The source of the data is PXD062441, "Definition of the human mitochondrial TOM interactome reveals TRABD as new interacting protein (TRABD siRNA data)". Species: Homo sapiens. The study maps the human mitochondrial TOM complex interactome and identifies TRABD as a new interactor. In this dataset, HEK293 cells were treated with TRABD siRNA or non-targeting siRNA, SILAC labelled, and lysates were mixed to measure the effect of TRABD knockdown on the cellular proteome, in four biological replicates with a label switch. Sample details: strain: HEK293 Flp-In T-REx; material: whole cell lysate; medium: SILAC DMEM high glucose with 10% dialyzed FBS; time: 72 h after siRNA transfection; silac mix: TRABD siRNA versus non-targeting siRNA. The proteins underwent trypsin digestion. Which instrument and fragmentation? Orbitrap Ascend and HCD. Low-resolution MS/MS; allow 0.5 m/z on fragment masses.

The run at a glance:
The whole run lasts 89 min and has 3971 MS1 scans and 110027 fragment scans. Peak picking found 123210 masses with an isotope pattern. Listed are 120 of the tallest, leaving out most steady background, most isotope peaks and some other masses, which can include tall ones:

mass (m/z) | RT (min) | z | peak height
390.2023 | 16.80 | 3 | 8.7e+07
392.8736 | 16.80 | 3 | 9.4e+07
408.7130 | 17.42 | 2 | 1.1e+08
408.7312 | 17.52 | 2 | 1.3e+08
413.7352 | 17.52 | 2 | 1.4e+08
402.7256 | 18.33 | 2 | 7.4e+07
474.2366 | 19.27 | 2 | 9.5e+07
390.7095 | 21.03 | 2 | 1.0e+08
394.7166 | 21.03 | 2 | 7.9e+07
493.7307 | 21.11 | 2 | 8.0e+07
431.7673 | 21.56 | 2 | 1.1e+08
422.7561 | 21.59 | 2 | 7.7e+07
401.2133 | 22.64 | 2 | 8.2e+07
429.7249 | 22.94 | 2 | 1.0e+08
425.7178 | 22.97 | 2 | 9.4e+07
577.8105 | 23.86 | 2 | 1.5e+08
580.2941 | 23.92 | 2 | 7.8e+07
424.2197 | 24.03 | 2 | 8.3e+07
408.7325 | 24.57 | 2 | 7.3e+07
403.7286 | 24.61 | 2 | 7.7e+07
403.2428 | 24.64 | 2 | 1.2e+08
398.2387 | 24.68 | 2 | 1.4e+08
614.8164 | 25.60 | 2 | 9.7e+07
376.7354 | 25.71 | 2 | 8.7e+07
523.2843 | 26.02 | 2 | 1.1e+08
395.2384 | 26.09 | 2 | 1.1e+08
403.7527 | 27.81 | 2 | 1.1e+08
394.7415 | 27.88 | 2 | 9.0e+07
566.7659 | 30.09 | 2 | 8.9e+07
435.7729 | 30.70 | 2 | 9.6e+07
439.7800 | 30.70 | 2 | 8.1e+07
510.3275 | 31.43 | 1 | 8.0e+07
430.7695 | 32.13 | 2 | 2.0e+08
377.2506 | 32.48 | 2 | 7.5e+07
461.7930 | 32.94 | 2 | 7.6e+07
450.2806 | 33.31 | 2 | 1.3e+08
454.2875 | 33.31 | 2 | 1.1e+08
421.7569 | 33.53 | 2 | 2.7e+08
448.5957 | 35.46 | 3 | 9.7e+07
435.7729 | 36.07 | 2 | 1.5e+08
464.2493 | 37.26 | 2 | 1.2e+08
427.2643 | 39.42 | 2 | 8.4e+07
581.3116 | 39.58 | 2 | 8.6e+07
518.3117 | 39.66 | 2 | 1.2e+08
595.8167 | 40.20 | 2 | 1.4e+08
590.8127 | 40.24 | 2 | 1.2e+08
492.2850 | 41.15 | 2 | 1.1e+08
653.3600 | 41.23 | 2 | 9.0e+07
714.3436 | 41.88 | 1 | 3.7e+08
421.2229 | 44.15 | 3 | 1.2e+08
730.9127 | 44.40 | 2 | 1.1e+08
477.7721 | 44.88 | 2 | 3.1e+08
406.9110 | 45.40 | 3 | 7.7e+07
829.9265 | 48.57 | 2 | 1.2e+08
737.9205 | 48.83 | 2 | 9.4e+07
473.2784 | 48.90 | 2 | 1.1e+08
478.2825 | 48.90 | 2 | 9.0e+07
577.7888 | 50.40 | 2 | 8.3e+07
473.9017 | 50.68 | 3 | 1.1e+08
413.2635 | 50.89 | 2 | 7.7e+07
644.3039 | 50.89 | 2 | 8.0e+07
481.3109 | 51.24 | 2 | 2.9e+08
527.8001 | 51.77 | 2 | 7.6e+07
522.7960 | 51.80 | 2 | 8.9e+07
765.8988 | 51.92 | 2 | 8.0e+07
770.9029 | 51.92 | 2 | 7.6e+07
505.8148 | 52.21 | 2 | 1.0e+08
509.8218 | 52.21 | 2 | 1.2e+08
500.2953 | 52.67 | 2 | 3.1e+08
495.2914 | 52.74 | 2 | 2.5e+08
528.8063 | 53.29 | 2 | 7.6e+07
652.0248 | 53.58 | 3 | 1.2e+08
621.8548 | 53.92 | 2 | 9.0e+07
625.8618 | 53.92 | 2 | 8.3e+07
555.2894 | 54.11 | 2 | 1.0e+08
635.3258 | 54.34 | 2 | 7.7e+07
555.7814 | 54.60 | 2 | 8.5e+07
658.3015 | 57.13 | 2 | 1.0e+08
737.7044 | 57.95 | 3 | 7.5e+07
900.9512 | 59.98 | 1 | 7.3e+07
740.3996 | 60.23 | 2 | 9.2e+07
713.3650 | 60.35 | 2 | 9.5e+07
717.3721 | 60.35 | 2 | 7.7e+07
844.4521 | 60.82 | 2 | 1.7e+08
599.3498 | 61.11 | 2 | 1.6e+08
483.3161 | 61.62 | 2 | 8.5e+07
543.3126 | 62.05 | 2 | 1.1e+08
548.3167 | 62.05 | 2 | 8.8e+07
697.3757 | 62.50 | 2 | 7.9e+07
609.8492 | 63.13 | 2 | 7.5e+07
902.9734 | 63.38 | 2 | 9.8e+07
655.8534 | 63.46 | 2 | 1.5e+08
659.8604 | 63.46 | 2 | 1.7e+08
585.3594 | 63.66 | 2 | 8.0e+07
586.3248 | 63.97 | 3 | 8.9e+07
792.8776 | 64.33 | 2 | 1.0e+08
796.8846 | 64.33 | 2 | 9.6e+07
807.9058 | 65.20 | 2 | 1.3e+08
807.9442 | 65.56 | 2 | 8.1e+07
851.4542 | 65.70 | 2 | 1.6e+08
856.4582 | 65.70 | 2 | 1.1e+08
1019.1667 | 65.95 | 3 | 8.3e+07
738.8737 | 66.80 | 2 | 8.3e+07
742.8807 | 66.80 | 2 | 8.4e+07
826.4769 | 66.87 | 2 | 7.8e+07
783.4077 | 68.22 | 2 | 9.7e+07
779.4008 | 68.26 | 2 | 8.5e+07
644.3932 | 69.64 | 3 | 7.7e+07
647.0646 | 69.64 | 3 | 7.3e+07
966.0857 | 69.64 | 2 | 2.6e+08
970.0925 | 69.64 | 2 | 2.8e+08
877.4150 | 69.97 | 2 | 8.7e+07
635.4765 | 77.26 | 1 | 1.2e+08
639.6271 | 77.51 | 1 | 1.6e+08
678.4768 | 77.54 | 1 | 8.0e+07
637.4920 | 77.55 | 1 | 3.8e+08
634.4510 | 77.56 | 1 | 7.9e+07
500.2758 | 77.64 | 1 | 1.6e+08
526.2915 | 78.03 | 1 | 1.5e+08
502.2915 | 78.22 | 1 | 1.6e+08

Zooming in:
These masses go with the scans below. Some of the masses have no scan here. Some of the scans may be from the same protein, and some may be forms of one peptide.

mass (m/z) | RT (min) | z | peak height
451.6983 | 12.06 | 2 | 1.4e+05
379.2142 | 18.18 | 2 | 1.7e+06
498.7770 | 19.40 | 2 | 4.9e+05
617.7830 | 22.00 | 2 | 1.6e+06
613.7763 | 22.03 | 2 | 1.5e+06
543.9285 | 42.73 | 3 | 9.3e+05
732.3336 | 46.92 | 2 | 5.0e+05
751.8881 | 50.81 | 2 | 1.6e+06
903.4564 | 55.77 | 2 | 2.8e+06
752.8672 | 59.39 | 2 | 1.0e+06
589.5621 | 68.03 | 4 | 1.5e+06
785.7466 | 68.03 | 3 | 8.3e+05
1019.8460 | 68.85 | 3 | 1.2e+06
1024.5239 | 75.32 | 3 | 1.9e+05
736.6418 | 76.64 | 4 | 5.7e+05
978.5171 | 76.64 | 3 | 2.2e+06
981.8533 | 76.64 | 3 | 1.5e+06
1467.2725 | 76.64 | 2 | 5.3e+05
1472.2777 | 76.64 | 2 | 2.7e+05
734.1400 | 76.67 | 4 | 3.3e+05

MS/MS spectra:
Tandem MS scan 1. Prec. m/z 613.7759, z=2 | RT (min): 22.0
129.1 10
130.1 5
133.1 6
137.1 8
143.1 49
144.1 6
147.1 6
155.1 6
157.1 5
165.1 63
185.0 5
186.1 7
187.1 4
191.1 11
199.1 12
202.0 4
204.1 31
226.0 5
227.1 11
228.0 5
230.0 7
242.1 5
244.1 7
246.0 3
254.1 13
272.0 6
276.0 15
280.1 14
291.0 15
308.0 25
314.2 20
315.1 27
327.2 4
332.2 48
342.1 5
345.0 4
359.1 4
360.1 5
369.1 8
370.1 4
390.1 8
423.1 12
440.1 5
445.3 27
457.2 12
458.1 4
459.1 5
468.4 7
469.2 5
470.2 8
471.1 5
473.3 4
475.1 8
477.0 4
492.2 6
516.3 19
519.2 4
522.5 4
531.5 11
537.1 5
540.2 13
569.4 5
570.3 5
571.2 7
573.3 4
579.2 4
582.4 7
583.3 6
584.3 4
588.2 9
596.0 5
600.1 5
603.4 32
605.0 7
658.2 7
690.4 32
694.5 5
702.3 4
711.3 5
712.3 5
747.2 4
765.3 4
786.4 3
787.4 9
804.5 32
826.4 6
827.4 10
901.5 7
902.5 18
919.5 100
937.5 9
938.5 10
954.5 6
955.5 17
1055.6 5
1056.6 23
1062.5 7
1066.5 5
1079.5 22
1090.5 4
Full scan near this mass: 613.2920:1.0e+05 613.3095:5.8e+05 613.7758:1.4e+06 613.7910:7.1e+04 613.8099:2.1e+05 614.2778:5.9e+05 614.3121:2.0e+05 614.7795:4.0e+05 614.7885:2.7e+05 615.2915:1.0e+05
Ion assignments: 129.1 -> y1-H2O; 147.1 -> y1; 186.1 -> y2-H2O; 204.1 -> y2; 280.1 -> a2; 308.0 -> b2; 314.2 -> y3-H2O; 315.1 -> y3-NH3; 332.2 -> y3; 423.1 -> b3; 445.3 -> y4; 516.3 -> y5; 519.2 -> b4-H2O; 537.1 -> b4; 540.2 -> y10(2+); 603.4 -> y6; 690.4 -> y7; 711.3 -> b6; 786.4 -> y8-H2O; 787.4 -> y8-NH3; 804.5 -> y8; 901.5 -> y9-H2O; 902.5 -> y9-NH3; 919.5 -> y9; 1079.5 -> y10
Putative peptide: FC(cam)DNSSAIQGK [0.99]

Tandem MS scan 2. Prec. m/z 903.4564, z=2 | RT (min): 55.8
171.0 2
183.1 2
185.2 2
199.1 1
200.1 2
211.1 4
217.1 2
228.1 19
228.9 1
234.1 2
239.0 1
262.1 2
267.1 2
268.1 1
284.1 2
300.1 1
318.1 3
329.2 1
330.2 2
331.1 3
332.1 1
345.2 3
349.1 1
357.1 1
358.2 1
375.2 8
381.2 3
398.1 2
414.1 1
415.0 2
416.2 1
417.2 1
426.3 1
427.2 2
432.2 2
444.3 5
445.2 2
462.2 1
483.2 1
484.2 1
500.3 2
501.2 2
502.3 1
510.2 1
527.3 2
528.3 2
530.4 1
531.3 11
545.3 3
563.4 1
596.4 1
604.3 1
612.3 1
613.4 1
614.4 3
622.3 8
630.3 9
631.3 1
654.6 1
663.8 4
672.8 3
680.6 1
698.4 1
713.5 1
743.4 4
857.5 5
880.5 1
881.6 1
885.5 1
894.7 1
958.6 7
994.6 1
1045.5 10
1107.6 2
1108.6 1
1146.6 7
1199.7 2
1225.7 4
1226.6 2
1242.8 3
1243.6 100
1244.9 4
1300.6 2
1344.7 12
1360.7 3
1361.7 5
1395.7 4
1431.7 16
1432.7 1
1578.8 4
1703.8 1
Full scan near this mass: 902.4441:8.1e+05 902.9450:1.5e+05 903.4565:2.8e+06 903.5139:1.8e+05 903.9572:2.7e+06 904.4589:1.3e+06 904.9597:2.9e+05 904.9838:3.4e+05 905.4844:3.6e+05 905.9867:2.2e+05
Ion assignments: 200.1 -> a2; 211.1 -> b2-NH3; 228.1 -> b2; 345.2 -> y2; 375.2 -> b3; 531.3 -> y4; 545.3 -> b5-H2O; 622.3 -> y11(2+); 630.3 -> y5; 631.3 -> y5+i; 663.8 -> y12-H2O(2+); 672.8 -> y12(2+); 857.5 -> y7; 958.6 -> y8; 1045.5 -> y9; 1146.6 -> y10; 1225.7 -> y11-H2O; 1243.6 -> y11; 1344.7 -> y12; 1431.7 -> y13; 1432.7 -> y13+i; 1578.8 -> y14
Putative peptide: LNFSTPTSTNIVSVC(cam)R(+10) [0.99]

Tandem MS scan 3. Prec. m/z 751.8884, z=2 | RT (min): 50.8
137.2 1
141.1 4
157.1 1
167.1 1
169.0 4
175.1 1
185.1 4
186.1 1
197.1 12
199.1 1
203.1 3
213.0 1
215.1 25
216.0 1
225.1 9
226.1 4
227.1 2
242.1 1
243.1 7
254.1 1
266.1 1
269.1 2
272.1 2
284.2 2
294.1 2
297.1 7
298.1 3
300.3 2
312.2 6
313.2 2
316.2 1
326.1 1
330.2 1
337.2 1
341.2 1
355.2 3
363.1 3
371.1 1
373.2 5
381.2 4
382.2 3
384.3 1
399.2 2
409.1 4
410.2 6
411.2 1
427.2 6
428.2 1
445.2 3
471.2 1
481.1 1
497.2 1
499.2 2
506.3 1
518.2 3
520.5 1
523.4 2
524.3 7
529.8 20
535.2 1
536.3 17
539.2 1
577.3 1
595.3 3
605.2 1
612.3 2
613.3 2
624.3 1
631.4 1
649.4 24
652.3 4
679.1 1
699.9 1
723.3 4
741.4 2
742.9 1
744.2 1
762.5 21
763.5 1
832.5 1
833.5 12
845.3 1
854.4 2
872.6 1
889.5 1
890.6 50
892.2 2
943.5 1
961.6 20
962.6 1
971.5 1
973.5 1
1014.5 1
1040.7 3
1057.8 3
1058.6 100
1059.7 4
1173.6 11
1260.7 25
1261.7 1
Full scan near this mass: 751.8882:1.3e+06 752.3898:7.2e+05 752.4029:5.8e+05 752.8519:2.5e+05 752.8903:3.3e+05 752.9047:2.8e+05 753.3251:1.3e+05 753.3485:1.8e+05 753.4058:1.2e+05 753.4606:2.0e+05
Ion assignments: 185.1 -> y1; 215.1 -> a2; 225.1 -> b2-H2O; 243.1 -> b2; 272.1 -> y2; 312.2 -> b3-H2O; 355.2 -> y3-H2O; 373.2 -> y3; 427.2 -> b4-H2O; 428.2 -> b4-H2O+i; 445.2 -> b4; 518.2 -> y4-H2O; 524.3 -> b5-H2O; 529.8 -> y10(2+); 536.3 -> y4; 595.3 -> b6-H2O; 613.3 -> b6; 649.4 -> y5; 652.3 -> b7-H2O; 723.3 -> b8-H2O; 762.5 -> y6; 763.5 -> y6+i; 833.5 -> y7; 890.6 -> y8; 961.6 -> y9; 962.6 -> y9+i; 1040.7 -> y10-H2O; 1058.6 -> y10; 1059.7 -> y10+i; 1173.6 -> y11; 1260.7 -> y12; 1261.7 -> y12+i
Putative peptide: ELSDPAGAIIYTSR(+10) [0.99]

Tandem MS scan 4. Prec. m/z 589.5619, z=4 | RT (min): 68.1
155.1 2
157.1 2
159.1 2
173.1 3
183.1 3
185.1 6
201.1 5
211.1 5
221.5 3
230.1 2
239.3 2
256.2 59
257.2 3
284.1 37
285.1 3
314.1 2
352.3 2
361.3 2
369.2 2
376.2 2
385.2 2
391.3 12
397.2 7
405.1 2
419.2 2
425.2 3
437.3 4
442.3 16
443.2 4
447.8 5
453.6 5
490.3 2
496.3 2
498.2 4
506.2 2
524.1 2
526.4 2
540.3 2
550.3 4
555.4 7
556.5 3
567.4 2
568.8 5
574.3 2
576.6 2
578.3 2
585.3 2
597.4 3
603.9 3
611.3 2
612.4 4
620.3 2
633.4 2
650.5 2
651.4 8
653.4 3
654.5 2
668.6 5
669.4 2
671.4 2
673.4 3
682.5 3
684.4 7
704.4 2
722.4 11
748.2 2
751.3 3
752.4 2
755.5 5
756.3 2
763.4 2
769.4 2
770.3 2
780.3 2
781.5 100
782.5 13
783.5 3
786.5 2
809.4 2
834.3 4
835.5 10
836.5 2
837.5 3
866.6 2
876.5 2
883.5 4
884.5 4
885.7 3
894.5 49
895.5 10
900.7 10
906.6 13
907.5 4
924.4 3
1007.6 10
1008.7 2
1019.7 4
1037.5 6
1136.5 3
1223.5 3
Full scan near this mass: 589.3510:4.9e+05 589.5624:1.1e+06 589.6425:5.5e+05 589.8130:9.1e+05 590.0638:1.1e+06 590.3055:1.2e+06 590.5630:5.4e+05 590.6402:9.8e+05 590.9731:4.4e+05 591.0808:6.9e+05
Ion assignments: 173.1 -> a2; 183.1 -> b2-H2O; 185.1 -> y1; 201.1 -> b2; 391.3 -> a4; 437.3 -> y3; 550.3 -> y4; 568.8 -> b11(2+); 651.4 -> y5; 653.4 -> b6; 704.4 -> y6-H2O; 722.4 -> y6; 835.5 -> y7; 836.5 -> y7+i; 837.5 -> b8; 894.5 -> b18-H2O(2+); 900.7 -> y17(2+); 906.6 -> y8; 907.5 -> y8+i; 1037.5 -> b10; 1136.5 -> b11
Putative peptide: LSFAHPPSAEVEAIALATLHDR(+10) [0.99]

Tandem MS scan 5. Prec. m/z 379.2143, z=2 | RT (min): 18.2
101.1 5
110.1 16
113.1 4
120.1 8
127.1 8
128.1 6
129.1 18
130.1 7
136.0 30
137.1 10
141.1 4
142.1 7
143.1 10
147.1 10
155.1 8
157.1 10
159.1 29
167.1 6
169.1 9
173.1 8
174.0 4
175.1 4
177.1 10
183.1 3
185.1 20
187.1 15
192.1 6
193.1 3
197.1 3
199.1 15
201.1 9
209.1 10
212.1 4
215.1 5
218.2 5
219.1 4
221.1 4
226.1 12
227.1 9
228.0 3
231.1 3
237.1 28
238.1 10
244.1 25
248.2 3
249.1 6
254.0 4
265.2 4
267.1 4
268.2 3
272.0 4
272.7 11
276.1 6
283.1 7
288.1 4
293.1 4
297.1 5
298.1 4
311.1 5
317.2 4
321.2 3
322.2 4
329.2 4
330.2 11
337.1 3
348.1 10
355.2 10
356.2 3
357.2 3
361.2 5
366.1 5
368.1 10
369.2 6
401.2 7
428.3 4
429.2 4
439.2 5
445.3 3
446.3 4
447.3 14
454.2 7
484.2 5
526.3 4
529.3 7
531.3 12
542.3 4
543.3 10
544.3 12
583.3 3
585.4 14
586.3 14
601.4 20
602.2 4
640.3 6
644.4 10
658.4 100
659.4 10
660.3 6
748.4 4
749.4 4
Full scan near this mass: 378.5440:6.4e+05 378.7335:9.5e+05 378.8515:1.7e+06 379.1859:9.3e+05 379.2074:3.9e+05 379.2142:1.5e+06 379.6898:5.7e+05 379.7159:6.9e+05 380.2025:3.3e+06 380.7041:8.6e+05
Ion assignments: 129.1 -> a2; 136.0 -> imm(Y); 157.1 -> b2; 167.1 -> y1-H2O; 185.1 -> y1; 272.7 -> y4(2+); 293.1 -> b4-H2O; 311.1 -> b4; 330.2 -> y2-H2O; 348.1 -> y2; 447.3 -> y3; 544.3 -> y4; 601.4 -> y5; 602.2 -> y5+i; 658.4 -> y6; 659.4 -> y6+i
Putative peptide: VGGPVYR(+10) [0.99]

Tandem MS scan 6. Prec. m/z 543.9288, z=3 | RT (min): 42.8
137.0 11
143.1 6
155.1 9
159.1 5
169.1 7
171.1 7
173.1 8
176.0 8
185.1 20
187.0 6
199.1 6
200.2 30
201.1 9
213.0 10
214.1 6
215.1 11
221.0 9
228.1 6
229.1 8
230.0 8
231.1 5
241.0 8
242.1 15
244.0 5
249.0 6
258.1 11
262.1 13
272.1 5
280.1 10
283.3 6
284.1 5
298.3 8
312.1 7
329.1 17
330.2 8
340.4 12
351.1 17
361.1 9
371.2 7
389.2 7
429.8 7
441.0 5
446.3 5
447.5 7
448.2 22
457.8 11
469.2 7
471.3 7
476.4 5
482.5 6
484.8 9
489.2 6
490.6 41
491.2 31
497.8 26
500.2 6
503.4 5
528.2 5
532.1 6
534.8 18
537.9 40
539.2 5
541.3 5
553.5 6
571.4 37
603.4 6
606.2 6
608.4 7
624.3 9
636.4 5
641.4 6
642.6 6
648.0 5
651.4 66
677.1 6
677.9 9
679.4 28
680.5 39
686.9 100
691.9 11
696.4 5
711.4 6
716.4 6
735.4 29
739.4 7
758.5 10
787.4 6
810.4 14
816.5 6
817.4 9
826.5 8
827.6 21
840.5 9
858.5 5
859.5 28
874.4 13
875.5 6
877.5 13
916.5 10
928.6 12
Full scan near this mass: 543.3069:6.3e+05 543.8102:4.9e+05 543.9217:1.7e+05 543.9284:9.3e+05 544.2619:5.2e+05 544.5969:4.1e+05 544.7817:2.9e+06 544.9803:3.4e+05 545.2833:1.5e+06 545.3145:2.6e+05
Ion assignments: 185.1 -> y1; 258.1 -> b2; 262.1 -> y4(2+); 329.1 -> b3; 351.1 -> y2; 448.2 -> y8(2+) or y3-H2O; 489.2 -> b4; 490.6 -> y13(3+); 497.8 -> y9(2+); 537.9 -> precursor-H2O(3+); 571.4 -> y10(2+); 606.2 -> y5-H2O; 624.3 -> y5; 651.4 -> y11(2+); 686.9 -> y12(2+); 735.4 -> y13(2+) or b6
Putative peptide: C(cam)PAC(cam)FVGTITGDR(+10)R(+10) [0.99]

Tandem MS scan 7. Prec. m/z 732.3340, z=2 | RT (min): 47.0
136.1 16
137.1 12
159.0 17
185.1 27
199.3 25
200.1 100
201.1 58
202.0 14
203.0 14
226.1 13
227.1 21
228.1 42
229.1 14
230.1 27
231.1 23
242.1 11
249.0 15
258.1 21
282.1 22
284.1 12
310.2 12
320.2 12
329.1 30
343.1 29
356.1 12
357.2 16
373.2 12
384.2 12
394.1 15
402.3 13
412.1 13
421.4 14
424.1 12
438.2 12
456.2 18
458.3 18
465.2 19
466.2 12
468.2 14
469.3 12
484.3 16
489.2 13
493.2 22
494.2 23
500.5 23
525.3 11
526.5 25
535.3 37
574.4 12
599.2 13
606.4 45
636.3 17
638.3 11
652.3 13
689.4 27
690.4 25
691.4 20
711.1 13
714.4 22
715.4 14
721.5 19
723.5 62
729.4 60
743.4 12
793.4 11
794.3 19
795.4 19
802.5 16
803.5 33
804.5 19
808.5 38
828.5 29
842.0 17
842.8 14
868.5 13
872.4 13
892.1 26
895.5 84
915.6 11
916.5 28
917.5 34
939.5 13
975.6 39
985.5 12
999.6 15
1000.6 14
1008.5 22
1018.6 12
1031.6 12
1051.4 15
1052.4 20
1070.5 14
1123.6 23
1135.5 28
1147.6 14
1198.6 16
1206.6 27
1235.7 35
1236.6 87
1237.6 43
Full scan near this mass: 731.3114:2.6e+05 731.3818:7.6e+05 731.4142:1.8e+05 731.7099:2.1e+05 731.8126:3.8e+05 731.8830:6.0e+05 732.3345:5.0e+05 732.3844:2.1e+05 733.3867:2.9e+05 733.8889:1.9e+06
Relative to scan 6, this peptide measures about 166.11 Da lighter. The peaks in common include that scan's b2, b3, b4 and y1. Moved by the same mass: scan 6's y5 to 458.3 (y4 here).
Ion assignments: 185.1 -> y1; 230.1 -> a2; 258.1 -> b2; 282.1 -> y2-H2O; 329.1 -> b3; 357.2 -> y3; 458.3 -> y4; 489.2 -> b4; 636.3 -> b5; 652.3 -> y12(2+); 723.5 -> precursor-H2O(2+); 729.4 -> y7; 828.5 -> y8; 975.6 -> y9; 1135.5 -> y10; 1206.6 -> y11
Putative peptide: C(cam)PAC(cam)FVGTITGDR(+10) [0.99]

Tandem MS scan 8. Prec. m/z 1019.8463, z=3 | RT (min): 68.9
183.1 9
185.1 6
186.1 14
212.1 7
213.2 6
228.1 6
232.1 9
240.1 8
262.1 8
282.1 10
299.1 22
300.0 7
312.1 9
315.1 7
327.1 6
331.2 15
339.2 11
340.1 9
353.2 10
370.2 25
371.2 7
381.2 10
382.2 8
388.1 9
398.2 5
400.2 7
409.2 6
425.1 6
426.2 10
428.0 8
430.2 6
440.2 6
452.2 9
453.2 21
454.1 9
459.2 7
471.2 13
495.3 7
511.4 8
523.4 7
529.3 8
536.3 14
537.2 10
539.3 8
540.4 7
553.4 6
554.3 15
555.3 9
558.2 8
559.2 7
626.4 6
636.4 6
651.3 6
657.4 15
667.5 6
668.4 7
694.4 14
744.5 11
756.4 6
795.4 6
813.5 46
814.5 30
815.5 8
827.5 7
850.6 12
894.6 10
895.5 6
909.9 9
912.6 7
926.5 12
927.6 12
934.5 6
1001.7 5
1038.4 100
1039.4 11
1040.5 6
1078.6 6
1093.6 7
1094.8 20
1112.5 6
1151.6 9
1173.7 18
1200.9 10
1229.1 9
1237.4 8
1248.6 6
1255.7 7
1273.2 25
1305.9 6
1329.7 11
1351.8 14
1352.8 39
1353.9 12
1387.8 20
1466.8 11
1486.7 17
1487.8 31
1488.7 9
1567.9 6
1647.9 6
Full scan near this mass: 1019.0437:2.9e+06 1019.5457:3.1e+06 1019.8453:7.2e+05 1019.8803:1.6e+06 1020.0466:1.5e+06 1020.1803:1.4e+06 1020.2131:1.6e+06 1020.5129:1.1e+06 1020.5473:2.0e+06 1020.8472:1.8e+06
Ion assignments: 185.1 -> y1; 228.1 -> b3; 400.2 -> b5; 495.3 -> b6-H2O; 511.4 -> y4; 850.6 -> y7; 912.6 -> y16(2+); 1038.4 -> b20-H2O(2+); 1078.6 -> y9; 1093.6 -> y19(2+); 1173.7 -> y20(2+); 1273.2 -> y22(2+); 1329.7 -> y23(2+) or b13-H2O; 1387.8 -> y12 or b26(2+)
Putative peptide: LGGTALAQC(cam)FSQLGEHPPDLDLPENLVR(+10) [0.90]

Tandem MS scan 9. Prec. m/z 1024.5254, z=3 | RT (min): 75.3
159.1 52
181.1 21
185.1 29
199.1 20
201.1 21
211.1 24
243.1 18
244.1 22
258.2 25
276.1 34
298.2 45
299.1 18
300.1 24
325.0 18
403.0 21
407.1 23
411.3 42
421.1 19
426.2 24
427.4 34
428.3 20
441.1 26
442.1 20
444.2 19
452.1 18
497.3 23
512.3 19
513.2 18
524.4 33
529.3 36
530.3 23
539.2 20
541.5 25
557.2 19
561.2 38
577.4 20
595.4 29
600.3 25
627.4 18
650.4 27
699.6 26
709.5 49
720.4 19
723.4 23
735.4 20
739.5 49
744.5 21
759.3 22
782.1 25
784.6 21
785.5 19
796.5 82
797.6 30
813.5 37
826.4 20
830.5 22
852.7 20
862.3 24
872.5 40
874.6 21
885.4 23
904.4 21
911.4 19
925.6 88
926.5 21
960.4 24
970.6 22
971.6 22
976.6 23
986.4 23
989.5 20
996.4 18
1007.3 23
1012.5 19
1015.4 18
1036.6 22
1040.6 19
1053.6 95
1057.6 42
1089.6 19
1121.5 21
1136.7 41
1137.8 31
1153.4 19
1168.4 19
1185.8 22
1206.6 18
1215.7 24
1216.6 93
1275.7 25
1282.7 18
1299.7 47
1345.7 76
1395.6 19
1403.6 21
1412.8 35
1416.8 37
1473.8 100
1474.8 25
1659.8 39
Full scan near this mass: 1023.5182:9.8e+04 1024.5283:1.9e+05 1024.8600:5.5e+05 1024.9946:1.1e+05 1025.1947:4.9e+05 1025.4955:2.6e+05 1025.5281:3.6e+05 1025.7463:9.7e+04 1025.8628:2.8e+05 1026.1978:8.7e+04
Ion assignments: 159.1 -> imm(W); 185.1 -> y1; 258.2 -> b2-H2O; 276.1 -> b2; 298.2 -> y2; 411.3 -> y3; 524.4 -> y4; 529.3 -> b10(2+); 561.2 -> b5; 595.4 -> y5; 709.5 -> y6; 759.3 -> b7; 796.5 -> y7; 797.6 -> y7+i; 830.5 -> y14(2+); 872.5 -> b8; 925.6 -> y8; 926.5 -> y8+i; 986.4 -> b9; 1036.6 -> y9-NH3; 1053.6 -> y9; 1057.6 -> b10; 1216.6 -> y10; 1299.7 -> b12; 1345.7 -> y11; 1412.8 -> b13; 1416.8 -> y12; 1473.8 -> y13; 1474.8 -> y13+i; 1659.8 -> y14
Putative peptide: FQLGDPTLNALEIWGAEYQESNALLLR(+10) [0.99]

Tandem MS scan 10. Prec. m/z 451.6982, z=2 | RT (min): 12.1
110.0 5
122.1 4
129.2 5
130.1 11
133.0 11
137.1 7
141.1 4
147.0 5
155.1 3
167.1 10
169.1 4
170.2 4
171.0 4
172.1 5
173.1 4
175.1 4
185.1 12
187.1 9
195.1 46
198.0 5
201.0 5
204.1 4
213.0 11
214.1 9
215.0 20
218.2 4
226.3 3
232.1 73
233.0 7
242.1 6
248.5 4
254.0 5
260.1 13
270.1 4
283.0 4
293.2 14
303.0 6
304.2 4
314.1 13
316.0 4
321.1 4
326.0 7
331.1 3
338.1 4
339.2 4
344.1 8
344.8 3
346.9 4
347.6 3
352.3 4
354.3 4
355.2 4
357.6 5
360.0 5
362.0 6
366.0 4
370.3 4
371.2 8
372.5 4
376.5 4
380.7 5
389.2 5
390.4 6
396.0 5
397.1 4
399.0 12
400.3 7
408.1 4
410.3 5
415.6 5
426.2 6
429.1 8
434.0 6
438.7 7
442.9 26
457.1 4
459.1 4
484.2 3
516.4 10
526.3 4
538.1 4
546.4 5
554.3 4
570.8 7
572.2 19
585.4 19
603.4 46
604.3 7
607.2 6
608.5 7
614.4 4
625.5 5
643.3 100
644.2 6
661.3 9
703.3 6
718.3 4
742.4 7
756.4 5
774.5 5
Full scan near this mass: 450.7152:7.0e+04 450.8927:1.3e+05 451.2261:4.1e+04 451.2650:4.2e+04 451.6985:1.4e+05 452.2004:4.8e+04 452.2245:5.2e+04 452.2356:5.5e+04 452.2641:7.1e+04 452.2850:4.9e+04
Ion assignments: 133.0 -> a1; 167.1 -> y1-H2O; 185.1 -> y1; 232.1 -> a2; 242.1 -> b2-H2O; 260.1 -> b2; 314.1 -> y2; 331.1 -> b3; 442.9 -> precursor-H2O(2+); 572.2 -> y4; 643.3 -> y5; 644.2 -> y5+i; 718.3 -> b6; 742.4 -> y6
Putative peptide: C(cam)VAEEER(+10) [0.99]

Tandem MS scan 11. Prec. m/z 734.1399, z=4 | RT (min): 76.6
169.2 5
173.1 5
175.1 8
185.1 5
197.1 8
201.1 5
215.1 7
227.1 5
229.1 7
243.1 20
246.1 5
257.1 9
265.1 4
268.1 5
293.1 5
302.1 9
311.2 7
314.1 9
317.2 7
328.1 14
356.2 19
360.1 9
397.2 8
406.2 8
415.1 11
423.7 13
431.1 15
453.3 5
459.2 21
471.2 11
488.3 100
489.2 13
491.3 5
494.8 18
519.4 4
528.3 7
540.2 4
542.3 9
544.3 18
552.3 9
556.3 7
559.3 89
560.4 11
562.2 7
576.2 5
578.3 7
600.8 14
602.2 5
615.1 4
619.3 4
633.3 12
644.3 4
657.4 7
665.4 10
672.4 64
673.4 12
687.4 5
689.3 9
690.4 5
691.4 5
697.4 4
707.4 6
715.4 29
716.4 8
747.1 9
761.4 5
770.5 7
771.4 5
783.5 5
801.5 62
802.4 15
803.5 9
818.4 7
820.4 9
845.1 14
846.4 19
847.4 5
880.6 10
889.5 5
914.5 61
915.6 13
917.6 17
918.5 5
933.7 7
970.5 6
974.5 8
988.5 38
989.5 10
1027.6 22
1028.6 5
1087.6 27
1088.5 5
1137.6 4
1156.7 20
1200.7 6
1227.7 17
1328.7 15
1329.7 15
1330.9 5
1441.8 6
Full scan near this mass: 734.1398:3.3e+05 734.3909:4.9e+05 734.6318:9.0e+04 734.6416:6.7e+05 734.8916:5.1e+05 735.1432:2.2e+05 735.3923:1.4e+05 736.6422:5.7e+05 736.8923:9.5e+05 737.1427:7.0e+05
Ion assignments: 175.1 -> y1; 229.1 -> y2-NH3; 246.1 -> y2; 317.2 -> y3; 356.2 -> b5; 423.7 -> b9(2+); 431.1 -> y4; 453.3 -> b6; 471.2 -> y5-NH3; 488.3 -> y5; 489.2 -> y5+i; 494.8 -> b11(2+); 542.3 -> y6-NH3; 544.3 -> b12(2+); 552.3 -> b7; 559.3 -> y6; 560.4 -> y6+i; 600.8 -> b13(2+); 665.4 -> b14(2+); 672.4 -> y7; 673.4 -> y7+i; 687.4 -> a8; 697.4 -> b8-H2O; 715.4 -> b8; 716.4 -> b8+i; 747.1 -> b15(2+); 783.5 -> y8-H2O; 801.5 -> y8; 802.4 -> y8+i; 845.1 -> b17-H2O(2+); 846.4 -> b9; 847.4 -> b9+i; 880.6 -> b18-H2O(2+); 914.5 -> y9; 915.6 -> y9+i; 917.6 -> b10; 918.5 -> b10+i; 970.5 -> b11-H2O; 988.5 -> b11; 989.5 -> b11+i; 1027.6 -> y10; 1028.6 -> y10+i; 1087.6 -> b12; 1088.5 -> b12+i; 1156.7 -> y11; 1200.7 -> b13; 1227.7 -> y12; 1328.7 -> y13; 1441.8 -> y14
Putative peptide: VGAGAPVYMAAVLEYLTAEILELAGNAAR [0.99]

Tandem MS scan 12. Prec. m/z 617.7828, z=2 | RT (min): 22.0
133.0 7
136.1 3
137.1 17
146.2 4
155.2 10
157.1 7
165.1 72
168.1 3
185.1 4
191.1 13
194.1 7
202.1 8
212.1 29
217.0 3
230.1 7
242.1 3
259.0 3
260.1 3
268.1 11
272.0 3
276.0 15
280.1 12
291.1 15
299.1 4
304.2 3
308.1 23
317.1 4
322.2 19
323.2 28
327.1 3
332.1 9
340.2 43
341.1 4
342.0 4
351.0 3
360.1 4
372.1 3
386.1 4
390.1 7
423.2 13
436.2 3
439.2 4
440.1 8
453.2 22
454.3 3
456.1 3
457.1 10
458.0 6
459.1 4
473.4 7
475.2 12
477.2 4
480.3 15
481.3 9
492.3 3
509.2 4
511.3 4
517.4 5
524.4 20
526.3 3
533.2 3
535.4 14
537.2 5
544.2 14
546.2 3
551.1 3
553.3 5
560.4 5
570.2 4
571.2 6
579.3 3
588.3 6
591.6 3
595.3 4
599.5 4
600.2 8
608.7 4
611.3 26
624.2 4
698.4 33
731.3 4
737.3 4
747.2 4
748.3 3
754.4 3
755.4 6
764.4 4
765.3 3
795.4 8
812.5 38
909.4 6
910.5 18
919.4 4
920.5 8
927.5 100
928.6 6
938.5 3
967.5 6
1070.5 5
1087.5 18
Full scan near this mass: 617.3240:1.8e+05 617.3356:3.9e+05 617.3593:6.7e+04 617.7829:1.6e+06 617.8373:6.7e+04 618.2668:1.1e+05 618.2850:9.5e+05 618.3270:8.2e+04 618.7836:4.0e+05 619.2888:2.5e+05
Relative to scan 1, the neutral mass is about 8.01 Da heavier. Recurring here: that scan's b2, b3 and b4. Shifted by that mass: that scan's y1 to 155.2, y2 to 212.1, y3 to 340.2, y4 to 453.2, y5 to 524.4.
Ion assignments: 137.1 -> y1-H2O; 155.2 -> y1; 194.1 -> y2-H2O; 212.1 -> y2; 280.1 -> a2; 291.1 -> b2-NH3; 308.1 -> b2; 322.2 -> y3-H2O; 323.2 -> y3-NH3; 340.2 -> y3; 423.2 -> b3; 453.2 -> y4; 454.3 -> y4+i; 509.2 -> a4; 524.4 -> y5; 535.4 -> y10-H2O(2+); 537.2 -> b4; 544.2 -> y10(2+); 611.3 -> y6; 624.2 -> b5; 698.4 -> y7; 764.4 -> b7-H2O; 795.4 -> y8-NH3; 812.5 -> y8; 909.4 -> y9-H2O; 910.5 -> y9-NH3; 927.5 -> y9; 928.6 -> y9+i; 1087.5 -> y10
Putative peptide: FC(cam)DNSSAIQGK(+8) [0.99]

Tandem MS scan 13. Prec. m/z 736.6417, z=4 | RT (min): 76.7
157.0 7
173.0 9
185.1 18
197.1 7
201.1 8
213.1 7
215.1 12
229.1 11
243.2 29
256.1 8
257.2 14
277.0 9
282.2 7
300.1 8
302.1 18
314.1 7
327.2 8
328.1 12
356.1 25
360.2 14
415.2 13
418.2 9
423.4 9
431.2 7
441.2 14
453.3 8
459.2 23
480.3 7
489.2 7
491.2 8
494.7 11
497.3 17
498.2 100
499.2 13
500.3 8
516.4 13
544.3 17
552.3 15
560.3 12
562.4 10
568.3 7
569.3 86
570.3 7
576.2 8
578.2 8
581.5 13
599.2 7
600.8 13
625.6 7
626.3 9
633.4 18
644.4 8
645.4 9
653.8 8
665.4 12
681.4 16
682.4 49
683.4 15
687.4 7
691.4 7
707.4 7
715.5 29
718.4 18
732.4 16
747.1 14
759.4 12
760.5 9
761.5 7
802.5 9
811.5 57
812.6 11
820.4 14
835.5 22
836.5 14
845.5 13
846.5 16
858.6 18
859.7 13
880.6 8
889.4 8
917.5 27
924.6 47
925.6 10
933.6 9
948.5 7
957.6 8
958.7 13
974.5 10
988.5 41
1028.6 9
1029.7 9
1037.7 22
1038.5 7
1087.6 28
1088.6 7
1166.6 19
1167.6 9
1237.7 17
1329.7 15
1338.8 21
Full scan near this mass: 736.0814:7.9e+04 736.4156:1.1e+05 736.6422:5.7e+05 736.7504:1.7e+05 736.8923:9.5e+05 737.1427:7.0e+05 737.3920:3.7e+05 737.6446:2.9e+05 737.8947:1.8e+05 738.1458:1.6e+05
Relative to scan 11, this peptide measures about 10.01 Da heavier. The peaks in common include that scan's b6, b7, b8, b9, b10, b11, b12 and b15(2+). Shifted by that mass: that scan's y1 to 185.1, y2 to 256.1, y3 to 327.2, y4 to 441.2, y5 to 498.2.
Ion assignments: 157.0 -> b2; 185.1 -> y1; 256.1 -> y2; 257.2 -> a4; 327.2 -> y3; 356.1 -> b5; 441.2 -> y4; 453.3 -> b6; 480.3 -> y5-H2O; 498.2 -> y5; 499.2 -> y5+i; 552.3 -> b7; 569.3 -> y6; 570.3 -> y6+i; 665.4 -> b14(2+) or y7-NH3; 682.4 -> y7; 683.4 -> y7+i; 687.4 -> a8; 715.5 -> b8; 732.4 -> precursor-H2O(4+); 747.1 -> b15(2+); 811.5 -> y8; 812.6 -> y8+i; 846.5 -> b9; 880.6 -> b18-H2O(2+); 917.5 -> b10; 924.6 -> y9; 925.6 -> y9+i; 988.5 -> b11; 1037.7 -> y10; 1038.5 -> y10+i; 1087.6 -> b12; 1088.6 -> b12+i; 1166.6 -> y11; 1167.6 -> y11+i; 1237.7 -> y12; 1329.7 -> b14; 1338.8 -> y13
Putative peptide: VGAGAPVYMAAVLEYLTAEILELAGNAAR(+10) [0.99]

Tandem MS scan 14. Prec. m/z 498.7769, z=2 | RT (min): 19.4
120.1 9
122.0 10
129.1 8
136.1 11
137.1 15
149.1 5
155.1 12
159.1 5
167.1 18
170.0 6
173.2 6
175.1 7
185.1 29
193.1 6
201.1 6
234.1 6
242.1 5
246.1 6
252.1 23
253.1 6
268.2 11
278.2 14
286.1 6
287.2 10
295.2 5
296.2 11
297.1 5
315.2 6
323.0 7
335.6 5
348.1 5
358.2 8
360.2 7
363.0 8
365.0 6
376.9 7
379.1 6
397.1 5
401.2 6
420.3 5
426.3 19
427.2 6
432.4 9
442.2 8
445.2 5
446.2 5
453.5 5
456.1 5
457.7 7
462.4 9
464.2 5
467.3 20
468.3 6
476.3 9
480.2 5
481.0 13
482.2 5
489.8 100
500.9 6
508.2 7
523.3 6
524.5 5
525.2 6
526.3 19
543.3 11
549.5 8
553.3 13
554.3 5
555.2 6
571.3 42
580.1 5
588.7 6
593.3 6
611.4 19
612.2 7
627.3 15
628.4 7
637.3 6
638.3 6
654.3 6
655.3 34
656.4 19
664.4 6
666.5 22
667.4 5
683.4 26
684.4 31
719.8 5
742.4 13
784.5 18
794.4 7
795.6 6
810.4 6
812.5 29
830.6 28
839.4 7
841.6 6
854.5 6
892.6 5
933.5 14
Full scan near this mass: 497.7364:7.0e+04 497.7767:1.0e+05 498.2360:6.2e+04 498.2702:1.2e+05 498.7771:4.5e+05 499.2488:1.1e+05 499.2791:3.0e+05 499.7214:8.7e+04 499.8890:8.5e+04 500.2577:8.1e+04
Ion assignments: 120.1 -> imm(F); 167.1 -> y1-H2O; 185.1 -> y1; 278.2 -> y4(2+); 296.2 -> b2-H2O or y2-NH3; 426.3 -> y3; 427.2 -> y3+i; 442.2 -> b3; 489.8 -> precursor-H2O(2+); 543.3 -> a4; 553.3 -> b4-H2O; 555.2 -> y4; 571.3 -> b4; 683.4 -> y5; 684.4 -> b5; 784.5 -> a6; 794.4 -> b6-H2O; 812.5 -> b6; 830.6 -> y6
Putative peptide: R(+10)FQELQR(+10) [0.99]

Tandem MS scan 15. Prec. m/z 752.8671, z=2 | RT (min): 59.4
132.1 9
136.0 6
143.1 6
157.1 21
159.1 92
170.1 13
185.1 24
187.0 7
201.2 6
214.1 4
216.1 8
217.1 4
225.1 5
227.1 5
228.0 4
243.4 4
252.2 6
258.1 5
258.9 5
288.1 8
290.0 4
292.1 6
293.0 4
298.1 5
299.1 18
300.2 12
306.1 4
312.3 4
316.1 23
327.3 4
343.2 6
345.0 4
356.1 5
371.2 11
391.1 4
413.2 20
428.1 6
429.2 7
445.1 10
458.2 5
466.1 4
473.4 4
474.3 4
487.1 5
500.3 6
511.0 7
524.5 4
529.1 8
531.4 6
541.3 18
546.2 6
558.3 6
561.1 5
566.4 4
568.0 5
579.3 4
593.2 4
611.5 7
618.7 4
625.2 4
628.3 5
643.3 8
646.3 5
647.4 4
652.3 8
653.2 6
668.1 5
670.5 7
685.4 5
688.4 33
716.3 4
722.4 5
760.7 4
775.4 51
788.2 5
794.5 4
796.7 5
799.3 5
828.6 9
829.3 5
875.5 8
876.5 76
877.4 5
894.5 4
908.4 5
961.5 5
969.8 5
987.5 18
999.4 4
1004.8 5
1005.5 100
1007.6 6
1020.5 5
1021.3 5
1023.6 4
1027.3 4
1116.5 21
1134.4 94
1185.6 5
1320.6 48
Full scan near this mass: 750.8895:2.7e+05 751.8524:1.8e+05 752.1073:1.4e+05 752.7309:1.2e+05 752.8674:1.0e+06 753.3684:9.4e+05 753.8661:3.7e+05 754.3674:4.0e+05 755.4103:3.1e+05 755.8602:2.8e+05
Ion assignments: 157.1 -> a2; 159.1 -> imm(W); 185.1 -> y1 or b2; 300.2 -> y2; 343.2 -> a3; 371.2 -> b3; 413.2 -> y3; 500.3 -> b4; 541.3 -> y4; 688.4 -> y5; 775.4 -> y6; 799.3 -> b7-H2O; 876.5 -> y7; 877.4 -> y7+i; 987.5 -> y8-H2O; 1005.5 -> y8; 1116.5 -> y9-H2O; 1134.4 -> y9; 1320.6 -> y10
Putative peptide: ALWEETSFQLDR(+10) [0.99]

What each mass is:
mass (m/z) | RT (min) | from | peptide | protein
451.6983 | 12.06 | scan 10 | C(cam)VAEEER(+10) | PFAS
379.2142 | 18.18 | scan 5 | VGGPVYR(+10) | PFAS
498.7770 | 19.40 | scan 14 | R(+10)FQELQR(+10) | PFAS
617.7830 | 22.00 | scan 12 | FC(cam)DNSSAIQGK(+8) | PFAS
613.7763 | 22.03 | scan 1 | FC(cam)DNSSAIQGK | PFAS
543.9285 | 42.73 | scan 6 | C(cam)PAC(cam)FVGTITGDR(+10)R(+10) | PFAS
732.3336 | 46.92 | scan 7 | C(cam)PAC(cam)FVGTITGDR(+10) | PFAS
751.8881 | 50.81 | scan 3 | ELSDPAGAIIYTSR(+10) | PFAS
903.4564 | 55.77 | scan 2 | LNFSTPTSTNIVSVC(cam)R(+10) | PFAS
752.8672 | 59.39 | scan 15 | ALWEETSFQLDR(+10) | PFAS
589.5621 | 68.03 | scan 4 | LSFAHPPSAEVEAIALATLHDR(+10) | PFAS
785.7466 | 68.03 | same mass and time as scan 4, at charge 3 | LSFAHPPSAEVEAIALATLHDR(+10) | PFAS
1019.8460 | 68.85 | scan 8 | LGGTALAQC(cam)FSQLGEHPPDLDLPENLVR(+10) | PFAS
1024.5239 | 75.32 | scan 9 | FQLGDPTLNALEIWGAEYQESNALLLR(+10) | PFAS
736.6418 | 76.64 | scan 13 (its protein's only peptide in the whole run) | VGAGAPVYMAAVLEYLTAEILELAGNAAR(+10) | H2AC18 (or a close relative) (rests on one peptide)
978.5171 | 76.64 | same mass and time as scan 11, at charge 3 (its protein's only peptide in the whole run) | VGAGAPVYMAAVLEYLTAEILELAGNAAR | H2AC18 (or a close relative) (rests on one peptide)
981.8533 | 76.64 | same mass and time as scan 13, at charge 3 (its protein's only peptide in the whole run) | VGAGAPVYMAAVLEYLTAEILELAGNAAR(+10) | H2AC18 (or a close relative) (rests on one peptide)
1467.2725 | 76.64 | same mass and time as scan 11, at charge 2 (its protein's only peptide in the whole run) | VGAGAPVYMAAVLEYLTAEILELAGNAAR | H2AC18 (or a close relative) (rests on one peptide)
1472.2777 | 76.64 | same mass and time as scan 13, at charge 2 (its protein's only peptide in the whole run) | VGAGAPVYMAAVLEYLTAEILELAGNAAR(+10) | H2AC18 (or a close relative) (rests on one peptide)
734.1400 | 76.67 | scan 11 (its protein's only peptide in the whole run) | VGAGAPVYMAAVLEYLTAEILELAGNAAR | H2AC18 (or a close relative) (rests on one peptide)

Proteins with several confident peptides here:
- Scans 1, 2, 3, 4, 5, 6, 7, 8, 9, 10, 12, 14 and 15: 12 peptides of Phosphoribosylformylglycinamidine synthase (PFAS, O15067). These scans cover residues 94-109, 127-148, 206-212, 269-279, 452-458, 528-568, 584-597, 863-890, 1009-1020 and 1027-1033 of its 1338 residues.